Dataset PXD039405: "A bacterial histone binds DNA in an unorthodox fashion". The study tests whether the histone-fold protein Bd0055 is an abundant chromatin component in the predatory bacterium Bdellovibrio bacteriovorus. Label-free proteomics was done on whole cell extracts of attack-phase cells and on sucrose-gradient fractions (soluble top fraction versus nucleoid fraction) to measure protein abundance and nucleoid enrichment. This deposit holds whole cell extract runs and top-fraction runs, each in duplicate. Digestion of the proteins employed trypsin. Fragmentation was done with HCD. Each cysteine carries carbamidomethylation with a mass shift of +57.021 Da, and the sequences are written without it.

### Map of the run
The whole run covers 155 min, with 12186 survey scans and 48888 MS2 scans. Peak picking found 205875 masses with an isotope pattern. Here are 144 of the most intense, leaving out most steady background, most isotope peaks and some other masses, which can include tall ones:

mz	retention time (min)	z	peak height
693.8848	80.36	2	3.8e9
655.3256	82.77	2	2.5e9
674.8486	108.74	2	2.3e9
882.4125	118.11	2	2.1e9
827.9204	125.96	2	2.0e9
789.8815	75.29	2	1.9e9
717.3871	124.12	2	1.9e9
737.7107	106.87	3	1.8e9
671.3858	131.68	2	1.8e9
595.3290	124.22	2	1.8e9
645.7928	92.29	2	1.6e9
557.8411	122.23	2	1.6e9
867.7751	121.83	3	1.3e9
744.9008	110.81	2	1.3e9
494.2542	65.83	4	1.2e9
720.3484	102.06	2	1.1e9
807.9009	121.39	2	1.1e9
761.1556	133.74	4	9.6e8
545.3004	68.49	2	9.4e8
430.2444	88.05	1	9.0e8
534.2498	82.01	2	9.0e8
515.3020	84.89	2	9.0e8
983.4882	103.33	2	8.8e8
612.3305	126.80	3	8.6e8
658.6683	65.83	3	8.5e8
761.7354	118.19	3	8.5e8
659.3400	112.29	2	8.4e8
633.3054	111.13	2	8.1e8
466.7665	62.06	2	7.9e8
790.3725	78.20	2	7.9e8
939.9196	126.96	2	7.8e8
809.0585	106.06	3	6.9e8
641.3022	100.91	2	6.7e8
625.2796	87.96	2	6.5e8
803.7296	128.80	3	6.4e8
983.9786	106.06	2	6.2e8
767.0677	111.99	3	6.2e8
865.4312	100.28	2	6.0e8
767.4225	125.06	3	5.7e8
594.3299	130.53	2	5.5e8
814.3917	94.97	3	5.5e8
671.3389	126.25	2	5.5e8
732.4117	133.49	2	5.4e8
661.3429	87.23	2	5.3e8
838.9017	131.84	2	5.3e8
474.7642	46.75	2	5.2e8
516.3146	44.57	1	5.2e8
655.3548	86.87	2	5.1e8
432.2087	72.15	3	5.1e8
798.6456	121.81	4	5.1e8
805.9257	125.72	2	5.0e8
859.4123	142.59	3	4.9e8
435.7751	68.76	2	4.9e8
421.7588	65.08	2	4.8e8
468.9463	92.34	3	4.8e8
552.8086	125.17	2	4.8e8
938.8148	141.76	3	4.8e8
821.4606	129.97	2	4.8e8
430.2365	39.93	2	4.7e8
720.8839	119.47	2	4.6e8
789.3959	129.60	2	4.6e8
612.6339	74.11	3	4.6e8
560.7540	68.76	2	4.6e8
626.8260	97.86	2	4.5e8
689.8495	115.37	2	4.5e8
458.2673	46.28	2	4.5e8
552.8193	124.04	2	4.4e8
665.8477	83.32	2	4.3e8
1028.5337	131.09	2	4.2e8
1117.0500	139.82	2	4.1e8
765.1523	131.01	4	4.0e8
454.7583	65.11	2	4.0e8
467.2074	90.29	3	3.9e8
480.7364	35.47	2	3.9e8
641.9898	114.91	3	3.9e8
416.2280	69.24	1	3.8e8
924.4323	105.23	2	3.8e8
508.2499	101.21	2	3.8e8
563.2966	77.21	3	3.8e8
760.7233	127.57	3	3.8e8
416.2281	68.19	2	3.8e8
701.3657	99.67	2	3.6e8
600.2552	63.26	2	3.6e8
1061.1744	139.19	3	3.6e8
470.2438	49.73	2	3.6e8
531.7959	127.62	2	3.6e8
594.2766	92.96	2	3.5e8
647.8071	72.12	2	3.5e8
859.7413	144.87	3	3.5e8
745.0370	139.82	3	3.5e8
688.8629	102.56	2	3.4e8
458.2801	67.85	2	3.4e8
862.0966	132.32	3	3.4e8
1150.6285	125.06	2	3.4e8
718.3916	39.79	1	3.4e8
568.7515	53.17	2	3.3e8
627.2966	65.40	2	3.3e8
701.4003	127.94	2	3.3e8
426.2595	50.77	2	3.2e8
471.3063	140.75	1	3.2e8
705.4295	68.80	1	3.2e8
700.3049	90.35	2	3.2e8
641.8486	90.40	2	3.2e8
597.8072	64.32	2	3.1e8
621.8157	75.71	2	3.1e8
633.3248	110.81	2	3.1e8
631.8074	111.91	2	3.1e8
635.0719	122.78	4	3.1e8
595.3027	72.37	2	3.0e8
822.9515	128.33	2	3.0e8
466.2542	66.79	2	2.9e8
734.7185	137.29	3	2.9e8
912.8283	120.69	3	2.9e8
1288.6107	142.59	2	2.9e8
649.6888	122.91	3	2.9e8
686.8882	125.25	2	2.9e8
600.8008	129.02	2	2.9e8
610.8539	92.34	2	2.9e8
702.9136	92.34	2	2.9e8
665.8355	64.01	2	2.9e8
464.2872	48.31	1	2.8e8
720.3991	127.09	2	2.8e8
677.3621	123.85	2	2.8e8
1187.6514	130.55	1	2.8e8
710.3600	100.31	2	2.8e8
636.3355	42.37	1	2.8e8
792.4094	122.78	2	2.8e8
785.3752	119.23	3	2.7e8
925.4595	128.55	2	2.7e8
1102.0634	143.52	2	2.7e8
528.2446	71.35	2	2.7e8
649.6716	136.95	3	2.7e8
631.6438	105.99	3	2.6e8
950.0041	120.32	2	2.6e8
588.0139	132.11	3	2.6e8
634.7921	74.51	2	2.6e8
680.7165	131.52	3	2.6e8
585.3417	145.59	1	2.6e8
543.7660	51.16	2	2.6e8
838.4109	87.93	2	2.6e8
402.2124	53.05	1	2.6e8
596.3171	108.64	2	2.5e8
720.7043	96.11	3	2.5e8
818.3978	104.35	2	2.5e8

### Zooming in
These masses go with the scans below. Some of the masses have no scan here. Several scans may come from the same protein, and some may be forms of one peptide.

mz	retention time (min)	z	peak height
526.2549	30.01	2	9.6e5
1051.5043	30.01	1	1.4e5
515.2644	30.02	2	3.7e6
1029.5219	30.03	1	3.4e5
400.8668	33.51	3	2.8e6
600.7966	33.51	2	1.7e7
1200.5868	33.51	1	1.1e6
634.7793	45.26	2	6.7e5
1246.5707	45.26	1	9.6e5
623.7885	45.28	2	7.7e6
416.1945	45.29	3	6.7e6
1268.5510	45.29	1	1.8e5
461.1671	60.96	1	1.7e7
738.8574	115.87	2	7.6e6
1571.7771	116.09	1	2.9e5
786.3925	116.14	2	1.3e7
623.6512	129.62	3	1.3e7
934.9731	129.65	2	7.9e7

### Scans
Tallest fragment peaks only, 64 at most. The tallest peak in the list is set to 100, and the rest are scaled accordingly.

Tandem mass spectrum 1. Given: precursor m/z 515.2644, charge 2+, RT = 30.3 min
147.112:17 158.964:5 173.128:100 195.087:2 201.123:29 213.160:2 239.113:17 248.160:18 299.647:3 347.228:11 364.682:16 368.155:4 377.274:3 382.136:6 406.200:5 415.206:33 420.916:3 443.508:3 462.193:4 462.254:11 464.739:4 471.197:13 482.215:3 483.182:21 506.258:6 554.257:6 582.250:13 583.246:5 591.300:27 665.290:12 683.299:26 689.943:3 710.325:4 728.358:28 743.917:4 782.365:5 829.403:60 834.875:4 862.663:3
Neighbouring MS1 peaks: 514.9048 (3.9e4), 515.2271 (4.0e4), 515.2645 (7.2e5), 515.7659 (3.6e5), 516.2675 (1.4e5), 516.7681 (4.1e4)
Shortlist:
1) TVTHEDVTK | very strong
Interpreted peaks: 147.11 is y1+ | 173.13 is a2+ | 201.12 is b2+ | 239.11 is internal TH | 248.16 is y2+ | 347.23 is y3+ | 364.68 is y6++ | 368.16 is internal THE | 382.14 is internal HED | 406.20 is y7-H2O++ | 415.21 is y7++ | 462.25 is y4+ | 464.74 is y8++ | 483.18 is internal THED | 506.26 is precursor-H2O++ | 591.30 is y5+ | 665.29 is b6-H2O+ | 683.30 is b6+ | 728.36 is y6+ | 782.37 is b7+ | 829.40 is y7+

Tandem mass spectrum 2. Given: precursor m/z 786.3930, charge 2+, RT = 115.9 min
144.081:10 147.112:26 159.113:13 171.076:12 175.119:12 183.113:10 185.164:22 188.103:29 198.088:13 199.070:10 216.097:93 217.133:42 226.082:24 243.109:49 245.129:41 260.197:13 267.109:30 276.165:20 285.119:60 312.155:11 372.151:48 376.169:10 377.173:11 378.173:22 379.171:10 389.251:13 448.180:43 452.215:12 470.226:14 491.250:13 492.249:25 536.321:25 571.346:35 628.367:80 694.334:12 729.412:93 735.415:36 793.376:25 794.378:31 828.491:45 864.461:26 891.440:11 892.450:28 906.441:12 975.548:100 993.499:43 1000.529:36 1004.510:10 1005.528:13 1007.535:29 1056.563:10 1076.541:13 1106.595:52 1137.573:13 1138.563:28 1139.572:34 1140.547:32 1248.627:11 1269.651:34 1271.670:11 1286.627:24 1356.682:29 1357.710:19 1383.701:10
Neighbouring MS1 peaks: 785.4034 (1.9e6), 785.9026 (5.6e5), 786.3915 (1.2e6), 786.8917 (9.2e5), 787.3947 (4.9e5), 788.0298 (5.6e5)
Shortlist:
1) NTSYMFVTGPDVIK | very strong
Interpreted peaks: 147.11 is y1+ | 188.10 is a2+ | 198.09 is b2-H2O+ | 199.07 is b2-NH3+ | 216.10 is b2+ | 260.20 is y2+ | 285.12 is b3-H2O+ | 312.16 is internal PDV | 448.18 is b4-H2O+ | 571.35 is y5+ | 628.37 is y6+ | 729.41 is y7+ | 975.55 is y9+ | 1106.60 is y10+ | 1269.65 is y11+ | 1356.68 is y12+

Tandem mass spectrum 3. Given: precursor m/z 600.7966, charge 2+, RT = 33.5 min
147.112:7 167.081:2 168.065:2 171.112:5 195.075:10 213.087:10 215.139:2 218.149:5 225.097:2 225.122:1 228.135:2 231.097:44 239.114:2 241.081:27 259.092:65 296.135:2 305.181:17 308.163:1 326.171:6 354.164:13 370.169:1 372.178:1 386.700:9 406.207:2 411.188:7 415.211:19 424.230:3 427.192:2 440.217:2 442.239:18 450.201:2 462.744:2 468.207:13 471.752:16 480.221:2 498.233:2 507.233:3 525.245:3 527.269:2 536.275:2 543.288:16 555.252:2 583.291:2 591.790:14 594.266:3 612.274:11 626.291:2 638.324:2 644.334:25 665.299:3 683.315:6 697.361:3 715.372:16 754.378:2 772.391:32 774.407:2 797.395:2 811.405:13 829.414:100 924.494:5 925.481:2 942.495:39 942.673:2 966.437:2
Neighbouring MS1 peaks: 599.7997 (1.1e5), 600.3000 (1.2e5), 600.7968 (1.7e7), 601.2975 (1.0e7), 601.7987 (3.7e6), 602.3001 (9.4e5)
Shortlist:
1) EELGGATTHSAK | very strong
Interpreted peaks: 147.11 is y1+ | 171.11 is internal LG | 218.15 is y2+ | 225.10 is internal HS | 228.14 is internal LGG | 231.10 is a2+ | 239.11 is internal TH | 241.08 is b2-H2O+ | 259.09 is b2+ | 296.14 is internal HSA | 305.18 is y3+ | 354.16 is b3-H2O+ | 372.18 is b3+ | 386.70 is y8++ | 406.21 is y9-H2O++ | 411.19 is b4-H2O+ | 415.21 is y9++ | 424.23 is y4-H2O+ | 427.19 is internal TTHS | 442.24 is y4+ | 462.74 is y10-H2O++ | 468.21 is b5-H2O+ | 471.75 is y10++ | 527.27 is y11-H2O++ | 536.28 is y11++ | 543.29 is y5+ | 591.79 is precursor-H2O++ | 644.33 is y6+ | 697.36 is y7-H2O+ | 715.37 is y7+ | 754.38 is y8-H2O+ | 772.39 is y8+ | 811.41 is y9-H2O+ | 829.41 is y9+ | 924.49 is y10-H2O+ | 942.50 is y10+

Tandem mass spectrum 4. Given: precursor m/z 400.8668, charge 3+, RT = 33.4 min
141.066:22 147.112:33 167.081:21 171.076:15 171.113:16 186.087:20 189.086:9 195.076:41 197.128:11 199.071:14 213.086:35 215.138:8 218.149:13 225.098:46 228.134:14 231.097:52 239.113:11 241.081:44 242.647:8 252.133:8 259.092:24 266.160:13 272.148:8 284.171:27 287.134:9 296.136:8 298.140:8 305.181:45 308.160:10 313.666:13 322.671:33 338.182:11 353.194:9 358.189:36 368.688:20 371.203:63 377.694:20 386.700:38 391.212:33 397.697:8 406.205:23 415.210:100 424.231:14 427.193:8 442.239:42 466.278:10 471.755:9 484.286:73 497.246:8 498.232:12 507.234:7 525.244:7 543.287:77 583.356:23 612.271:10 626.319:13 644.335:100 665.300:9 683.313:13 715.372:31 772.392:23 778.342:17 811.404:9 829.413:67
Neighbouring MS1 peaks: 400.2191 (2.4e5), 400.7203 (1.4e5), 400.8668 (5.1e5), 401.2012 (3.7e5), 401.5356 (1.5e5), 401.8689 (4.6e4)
The same neutral mass as scan 3, at another charge and at about the same time. Shared peaks include scan 3's y5+, y6+, y7+, y8+, y8++, y9+, y9++ and y10++.
Shortlist:
1) EELGGATTHSAK | very strong
Interpreted peaks: 147.11 is y1+ | 171.11 is internal LG | 186.09 is internal GGA | 218.15 is y2+ | 225.10 is internal HS | 228.13 is internal LGG | 231.10 is a2+ | 239.11 is internal TH | 241.08 is b2-H2O+ | 259.09 is b2+ | 272.15 is y5++ | 287.13 is internal GGAT | 296.14 is internal HSA | 305.18 is y3+ | 313.67 is y6-H2O++ | 322.67 is y6++ | 358.19 is y7++ | 377.69 is y8-H2O++ | 386.70 is y8++ | 406.21 is y9-H2O++ | 415.21 is y9++ | 424.23 is y4-H2O+ | 427.19 is internal TTHS | 442.24 is y4+ | 471.76 is y10++ | 543.29 is y5+ | 626.32 is y6-H2O+ | 644.34 is y6+ | 715.37 is y7+ | 772.39 is y8+ | 811.40 is y9-H2O+ | 829.41 is y9+

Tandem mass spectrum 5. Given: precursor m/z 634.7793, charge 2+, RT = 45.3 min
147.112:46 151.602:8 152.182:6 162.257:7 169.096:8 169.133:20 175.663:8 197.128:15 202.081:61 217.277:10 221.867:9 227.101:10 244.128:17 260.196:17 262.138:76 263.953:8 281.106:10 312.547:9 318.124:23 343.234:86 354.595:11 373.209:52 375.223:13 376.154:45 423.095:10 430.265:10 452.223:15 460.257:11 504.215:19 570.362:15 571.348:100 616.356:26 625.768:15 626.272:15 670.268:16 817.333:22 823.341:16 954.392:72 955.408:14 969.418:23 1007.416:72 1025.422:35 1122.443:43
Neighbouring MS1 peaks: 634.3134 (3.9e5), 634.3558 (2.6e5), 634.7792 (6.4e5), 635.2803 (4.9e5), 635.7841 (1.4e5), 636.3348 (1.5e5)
Shortlist:
1) SGVAHFAAEDDK and a sodium ion in place of a proton (+21.982 Da), position not fixed by the fragments | strong
Interpreted peaks: 147.11 is y1+ | 244.13 is b3+ | 262.14 is y2+ | 452.22 is b5+ | 504.22 is b10++ | 625.77 is precursor-H2O++ | 626.27 is precursor-NH3++ | 670.27 is y6+ | 817.33 is y7+ | 954.39 is y8+ | 1007.42 is b10+ | 1025.42 is y9+ | 1122.44 is b11+

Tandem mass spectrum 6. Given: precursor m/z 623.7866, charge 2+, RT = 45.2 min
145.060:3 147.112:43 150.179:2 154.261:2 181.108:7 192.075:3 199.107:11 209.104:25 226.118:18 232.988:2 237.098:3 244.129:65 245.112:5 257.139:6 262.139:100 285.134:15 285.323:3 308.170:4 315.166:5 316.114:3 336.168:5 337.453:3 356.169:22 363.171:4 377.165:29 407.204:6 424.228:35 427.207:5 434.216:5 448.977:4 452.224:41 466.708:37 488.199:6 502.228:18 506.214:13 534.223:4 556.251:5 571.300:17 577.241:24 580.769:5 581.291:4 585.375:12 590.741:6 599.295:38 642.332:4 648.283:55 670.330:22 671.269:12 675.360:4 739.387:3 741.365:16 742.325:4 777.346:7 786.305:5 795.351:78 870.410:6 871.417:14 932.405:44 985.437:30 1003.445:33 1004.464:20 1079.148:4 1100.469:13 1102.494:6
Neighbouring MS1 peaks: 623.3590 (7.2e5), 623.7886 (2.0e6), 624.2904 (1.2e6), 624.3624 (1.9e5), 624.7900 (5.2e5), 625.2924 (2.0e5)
Against scan 5, this peptide measures about 21.99 Da lighter. Recurring here: that scan's b3+, b5+, y1+ and y2+. Moved by the same mass: scan 5's b10+ to 985.44, b11+ to 1100.47, y6+ to 648.28, y7+ to 795.35, y8+ to 932.41.
Shortlist:
1) SGVAHFAAEDDK | very strong
Interpreted peaks: 145.06 is b2+ | 147.11 is y1+ | 181.11 is internal AH-CO | 209.10 is internal AH | 226.12 is b3-H2O+ | 244.13 is b3+ | 245.11 is y2-NH3+ | 257.14 is internal HF-CO | 262.14 is y2+ | 285.13 is internal HF | 308.17 is internal VAH | 315.17 is b4+ | 316.11 is internal AED | 356.17 is internal AHF | 377.17 is y3+ | 424.23 is a5+ | 427.21 is internal AHFA | 434.22 is b5-H2O+ | 452.22 is b5+ | 466.71 is y8++ | 488.20 is y4-H2O+ | 502.23 is y9++ | 506.21 is y4+ | 571.30 is a6+ | 577.24 is y5+ | 599.30 is b6+ | 642.33 is a7+ | 648.28 is y6+ | 670.33 is b7+ | 741.37 is b8+ | 777.35 is y7-H2O+ | 795.35 is y7+ | 870.41 is b9+ | 932.41 is y8+ | 985.44 is b10+ | 1003.45 is y9+ | 1100.47 is b11+

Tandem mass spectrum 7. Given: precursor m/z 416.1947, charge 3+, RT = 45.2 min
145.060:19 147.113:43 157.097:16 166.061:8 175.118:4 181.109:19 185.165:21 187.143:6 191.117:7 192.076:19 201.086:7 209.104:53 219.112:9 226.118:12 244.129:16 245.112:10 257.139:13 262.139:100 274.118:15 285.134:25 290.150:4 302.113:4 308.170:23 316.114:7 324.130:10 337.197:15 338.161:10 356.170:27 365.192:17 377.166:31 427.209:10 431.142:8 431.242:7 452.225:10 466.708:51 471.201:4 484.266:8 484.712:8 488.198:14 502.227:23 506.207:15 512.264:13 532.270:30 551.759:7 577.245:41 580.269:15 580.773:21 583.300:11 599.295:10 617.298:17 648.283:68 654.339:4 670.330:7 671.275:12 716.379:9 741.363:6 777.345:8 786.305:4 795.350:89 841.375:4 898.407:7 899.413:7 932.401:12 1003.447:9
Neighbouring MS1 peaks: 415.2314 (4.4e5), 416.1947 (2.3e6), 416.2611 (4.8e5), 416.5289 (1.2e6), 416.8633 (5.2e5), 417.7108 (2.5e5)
The same neutral mass as scan 6, in a different charge state and at about the same time. Shared peaks include that scan's y4+, y5+, y6+, y7+, y8+, y8++, y9+ and y9++.
Shortlist:
1) SGVAHFAAEDDK | very strong
Interpreted peaks: 145.06 is b2+ | 147.11 is y1+ | 157.10 is internal GV | 181.11 is internal AH-CO | 191.12 is internal FA-CO | 201.09 is internal AE | 209.10 is internal AH | 219.11 is internal FA | 226.12 is b3-H2O+ | 244.13 is b3+ | 245.11 is y2-NH3+ | 257.14 is internal HF-CO | 262.14 is y2+ | 285.13 is internal HF | 290.15 is internal FAA | 308.17 is internal VAH | 316.11 is internal AED | 356.17 is internal AHF | 365.19 is internal GVAH | 377.17 is y3+ | 427.21 is internal AHFA | 431.14 is internal AEDD | 452.23 is b5+ | 466.71 is y8++ | 488.20 is y4-H2O+ | 502.23 is y9++ | 506.21 is y4+ | 551.76 is y10++ | 577.25 is y5+ | 580.27 is y11++ | 580.77 is y11++ isotope | 599.30 is b6+ | 648.28 is y6+ | 670.33 is b7+ | 741.36 is b8+ | 777.35 is y7-H2O+ | 795.35 is y7+ | 932.40 is y8+ | 1003.45 is y9+

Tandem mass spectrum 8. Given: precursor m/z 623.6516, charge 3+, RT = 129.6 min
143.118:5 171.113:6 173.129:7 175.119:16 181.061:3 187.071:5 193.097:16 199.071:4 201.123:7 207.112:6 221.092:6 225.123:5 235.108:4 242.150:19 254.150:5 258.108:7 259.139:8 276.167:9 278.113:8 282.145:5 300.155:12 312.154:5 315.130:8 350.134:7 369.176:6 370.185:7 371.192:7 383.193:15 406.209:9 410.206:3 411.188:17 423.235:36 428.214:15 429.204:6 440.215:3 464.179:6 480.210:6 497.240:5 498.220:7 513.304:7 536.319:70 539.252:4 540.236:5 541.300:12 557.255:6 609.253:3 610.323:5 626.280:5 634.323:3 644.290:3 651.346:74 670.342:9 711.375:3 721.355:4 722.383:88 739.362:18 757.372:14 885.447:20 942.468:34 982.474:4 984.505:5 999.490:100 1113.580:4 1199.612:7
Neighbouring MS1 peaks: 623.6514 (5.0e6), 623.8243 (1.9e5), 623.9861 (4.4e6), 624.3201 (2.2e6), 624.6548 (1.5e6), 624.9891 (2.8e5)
Shortlist:
1) IQEGIESLGGYADIFTR | very strong
Interpreted peaks: 143.12 is internal GI-CO | 171.11 is internal GI | 173.13 is internal SL-CO | 175.12 is y1+ | 187.07 is internal EG | 193.10 is internal GY-CO | 201.12 is internal SL | 207.11 is internal YA-CO | 221.09 is internal GY | 225.12 is b2-NH3+ | 235.11 is internal YA | 242.15 is b2+ | 258.11 is internal QE | 259.14 is y2-NH3+ | 276.17 is y2+ | 278.11 is internal GGY | 282.15 is internal EGI-H2O | 300.16 is internal EGI | 315.13 is internal QEG | 350.13 is internal YAD | 371.19 is b3+ | 406.21 is y3-NH3+ | 410.21 is b4-H2O+ | 411.19 is b4-NH3+ | 423.24 is y3+ | 428.21 is b4+ | 513.30 is a5+ | 536.32 is y4+ | 541.30 is b5+ | 634.32 is y5-NH3+ | 651.35 is y5+ | 670.34 is b6+ | 722.38 is y6+ | 739.36 is b7-H2O+ | 757.37 is b7+ | 885.45 is y7+ | 942.47 is y8+ | 984.51 is b10+ | 999.49 is y9+ | 1199.61 is y11+

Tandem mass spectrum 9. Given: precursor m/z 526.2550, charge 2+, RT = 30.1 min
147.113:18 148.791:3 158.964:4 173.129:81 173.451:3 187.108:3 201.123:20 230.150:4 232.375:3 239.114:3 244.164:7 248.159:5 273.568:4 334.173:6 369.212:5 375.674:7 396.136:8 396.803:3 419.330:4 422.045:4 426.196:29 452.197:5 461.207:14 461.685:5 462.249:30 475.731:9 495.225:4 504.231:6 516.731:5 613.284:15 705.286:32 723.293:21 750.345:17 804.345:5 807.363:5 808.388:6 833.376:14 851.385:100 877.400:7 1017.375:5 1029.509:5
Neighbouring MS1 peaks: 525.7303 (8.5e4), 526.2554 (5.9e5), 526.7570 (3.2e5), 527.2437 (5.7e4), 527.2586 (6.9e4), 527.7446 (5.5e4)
Compared with scan 1, the neutral mass is about 21.98 Da heavier. Recurring here: that scan's b2+, y1+, y2+ and y4+. Moved by the same mass, divided by the ion's charge: scan 1's b6+ to 705.29, b7+ to 804.35, y5+ to 613.28, y6+ to 750.35, y6++ to 375.67.
Shortlist:
1) TVTHEDVTK, carrying a sodium ion in place of a proton (+21.982 Da) at an undetermined site | strong
Interpreted peaks: 147.11 is y1+ | 173.13 is a2+ | 201.12 is b2+ | 230.15 is y2-H2O+ | 239.11 is internal TH | 248.16 is y2+ | 375.67 is y6++ | 426.20 is y7++ | 462.25 is y4+ | 475.73 is y8++ | 613.28 is y5+ | 705.29 is b6+ | 750.35 is y6+ | 804.35 is b7+ | 833.38 is y7-H2O+ | 851.39 is y7+

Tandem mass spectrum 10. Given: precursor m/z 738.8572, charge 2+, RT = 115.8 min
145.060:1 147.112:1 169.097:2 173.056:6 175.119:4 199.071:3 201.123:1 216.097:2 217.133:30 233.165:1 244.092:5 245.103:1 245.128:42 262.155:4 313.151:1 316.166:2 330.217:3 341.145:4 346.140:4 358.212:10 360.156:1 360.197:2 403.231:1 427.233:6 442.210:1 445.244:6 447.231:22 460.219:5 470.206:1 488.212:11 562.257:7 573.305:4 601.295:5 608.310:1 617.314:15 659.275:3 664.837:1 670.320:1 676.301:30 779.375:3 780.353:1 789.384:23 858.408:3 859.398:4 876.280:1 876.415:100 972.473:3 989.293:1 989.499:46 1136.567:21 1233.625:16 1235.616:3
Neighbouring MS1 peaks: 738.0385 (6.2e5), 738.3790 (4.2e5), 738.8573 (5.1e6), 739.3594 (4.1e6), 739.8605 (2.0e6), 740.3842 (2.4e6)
Shortlist:
1) N[Deamidated]GAPFISINDSGGAR | very strong
Interpreted peaks: 145.06 is a2+ | 169.10 is internal AP | 173.06 is b2+ | 175.12 is y1+ | 201.12 is internal IS | 216.10 is a3+ | 217.13 is internal PF-CO | 244.09 is b3+ | 245.13 is internal PF | 313.15 is a4+ | 316.17 is internal APF | 341.15 is b4+ | 358.21 is internal PFI | 360.20 is y4+ | 445.24 is internal PFIS | 447.23 is y5+ | 460.22 is a5+ | 470.21 is b5-H2O+ | 488.21 is b5+ | 562.26 is y6+ | 573.31 is a6+ | 601.30 is b6+ | 608.31 is y12-H2O++ | 617.31 is y12++ | 659.28 is y7-NH3+ | 670.32 is b7-H2O+ | 676.30 is y7+ | 789.38 is y8+ | 858.41 is y9-H2O+ | 876.42 is y9+ | 972.47 is y10-NH3+ | 989.50 is y10+ | 1136.57 is y11+ | 1233.63 is y12+

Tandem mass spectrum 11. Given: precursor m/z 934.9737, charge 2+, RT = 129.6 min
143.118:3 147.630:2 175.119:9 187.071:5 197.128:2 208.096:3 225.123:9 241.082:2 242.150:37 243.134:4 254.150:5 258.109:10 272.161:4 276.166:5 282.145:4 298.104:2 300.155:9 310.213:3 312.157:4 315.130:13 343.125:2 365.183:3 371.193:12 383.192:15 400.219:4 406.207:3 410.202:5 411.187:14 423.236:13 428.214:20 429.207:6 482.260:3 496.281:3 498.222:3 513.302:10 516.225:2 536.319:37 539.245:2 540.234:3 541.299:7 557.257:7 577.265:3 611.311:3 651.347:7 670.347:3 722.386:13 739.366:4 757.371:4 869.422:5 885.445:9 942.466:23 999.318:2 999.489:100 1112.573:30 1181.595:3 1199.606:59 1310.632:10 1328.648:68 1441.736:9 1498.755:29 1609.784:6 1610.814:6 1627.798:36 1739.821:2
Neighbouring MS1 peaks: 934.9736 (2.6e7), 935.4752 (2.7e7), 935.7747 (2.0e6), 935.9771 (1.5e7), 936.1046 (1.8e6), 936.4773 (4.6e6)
The same neutral mass as scan 8, in a different charge state and at about the same time. Recurring here: scan 8's y3+, y4+, y5+, y6+, y7+, y8+, y9+ and y11+.
Shortlist:
1) IQEGIESLGGYADIFTR | very strong
Interpreted peaks: 175.12 is y1+ | 187.07 is internal EG | 225.12 is b2-NH3+ | 242.15 is b2+ | 243.13 is internal IE | 258.11 is internal QE | 276.17 is y2+ | 282.15 is internal EGI-H2O | 300.16 is internal EGI | 315.13 is internal QEG | 371.19 is b3+ | 400.22 is a4+ | 406.21 is y3-NH3+ | 410.20 is b4-H2O+ | 411.19 is b4-NH3+ | 423.24 is y3+ | 428.21 is b4+ | 513.30 is a5+ | 536.32 is y4+ | 541.30 is b5+ | 651.35 is y5+ | 670.35 is b6+ | 722.39 is y6+ | 739.37 is b7-H2O+ | 757.37 is b7+ | 869.42 is y16-H2O++ | 885.45 is y7+ | 942.47 is y8+ | 999.49 is y9+ | 1112.57 is y10+ | 1181.60 is y11-H2O+ | 1199.61 is y11+ | 1310.63 is y12-H2O+ | 1328.65 is y12+ | 1441.74 is y13+ | 1498.76 is y14+ | 1609.78 is y15-H2O+ | 1627.80 is y15+

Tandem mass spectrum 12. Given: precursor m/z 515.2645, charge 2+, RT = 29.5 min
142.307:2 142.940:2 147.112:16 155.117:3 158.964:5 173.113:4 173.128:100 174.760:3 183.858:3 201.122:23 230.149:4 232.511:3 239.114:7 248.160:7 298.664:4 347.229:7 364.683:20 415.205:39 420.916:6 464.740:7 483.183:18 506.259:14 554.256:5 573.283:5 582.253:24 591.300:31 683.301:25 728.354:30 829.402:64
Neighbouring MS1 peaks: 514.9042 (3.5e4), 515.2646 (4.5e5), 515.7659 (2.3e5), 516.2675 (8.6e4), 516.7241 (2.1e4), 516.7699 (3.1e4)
The same precursor as scan 1. The peaks in common include scan 1's y2+, y3+, y5+, y6+, y6++, y7+, y7++ and y8++.
Shortlist:
1) TVTHEDVTK | very strong
Interpreted peaks: 147.11 is y1+ | 173.13 is a2+ | 201.12 is b2+ | 230.15 is y2-H2O+ | 239.11 is internal TH | 248.16 is y2+ | 347.23 is y3+ | 364.68 is y6++ | 415.21 is y7++ | 464.74 is y8++ | 483.18 is internal THED | 506.26 is precursor-H2O++ | 573.28 is y5-H2O+ | 591.30 is y5+ | 683.30 is b6+ | 728.35 is y6+ | 829.40 is y7+

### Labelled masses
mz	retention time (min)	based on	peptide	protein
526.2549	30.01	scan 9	TVTHEDVTK + a sodium ion in place of a proton (+21.982 Da) (site open)	pccB
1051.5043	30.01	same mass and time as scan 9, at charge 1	TVTHEDVTK with a sodium ion in place of a proton (+21.982 Da); the site is not settled	pccB
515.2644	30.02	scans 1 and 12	TVTHEDVTK	pccB
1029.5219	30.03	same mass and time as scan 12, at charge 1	TVTHEDVTK	pccB
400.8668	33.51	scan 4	EELGGATTHSAK	pccB
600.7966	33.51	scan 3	EELGGATTHSAK	pccB
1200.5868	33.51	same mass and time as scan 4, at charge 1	EELGGATTHSAK	pccB
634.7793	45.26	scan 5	SGVAHFAAEDDK with a sodium ion in place of a proton (+21.982 Da); the site is not settled	pccB
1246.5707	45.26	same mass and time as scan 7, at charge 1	SGVAHFAAEDDK	pccB
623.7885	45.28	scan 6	SGVAHFAAEDDK	pccB
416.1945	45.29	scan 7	SGVAHFAAEDDK	pccB
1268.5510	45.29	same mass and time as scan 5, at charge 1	SGVAHFAAEDDK with a sodium ion in place of a proton (+21.982 Da) (unlocalised)	pccB
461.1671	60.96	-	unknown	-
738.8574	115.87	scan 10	N[Deamidated]GAPFISINDSGGAR	pccB
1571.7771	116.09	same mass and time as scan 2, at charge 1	NTSYMFVTGPDVIK	pccB
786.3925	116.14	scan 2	NTSYMFVTGPDVIK	pccB
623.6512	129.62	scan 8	IQEGIESLGGYADIFTR	pccB
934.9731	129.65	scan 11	IQEGIESLGGYADIFTR	pccB

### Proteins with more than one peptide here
- Scans 1, 2, 3, 4, 5, 6, 7, 8, 9, 10, 11 and 12: 6 peptides of Propionyl-CoA carboxylase beta chain (pccB, Q6MGR4). These scans cover residues 126-157 and 194-240 of its 522 residues.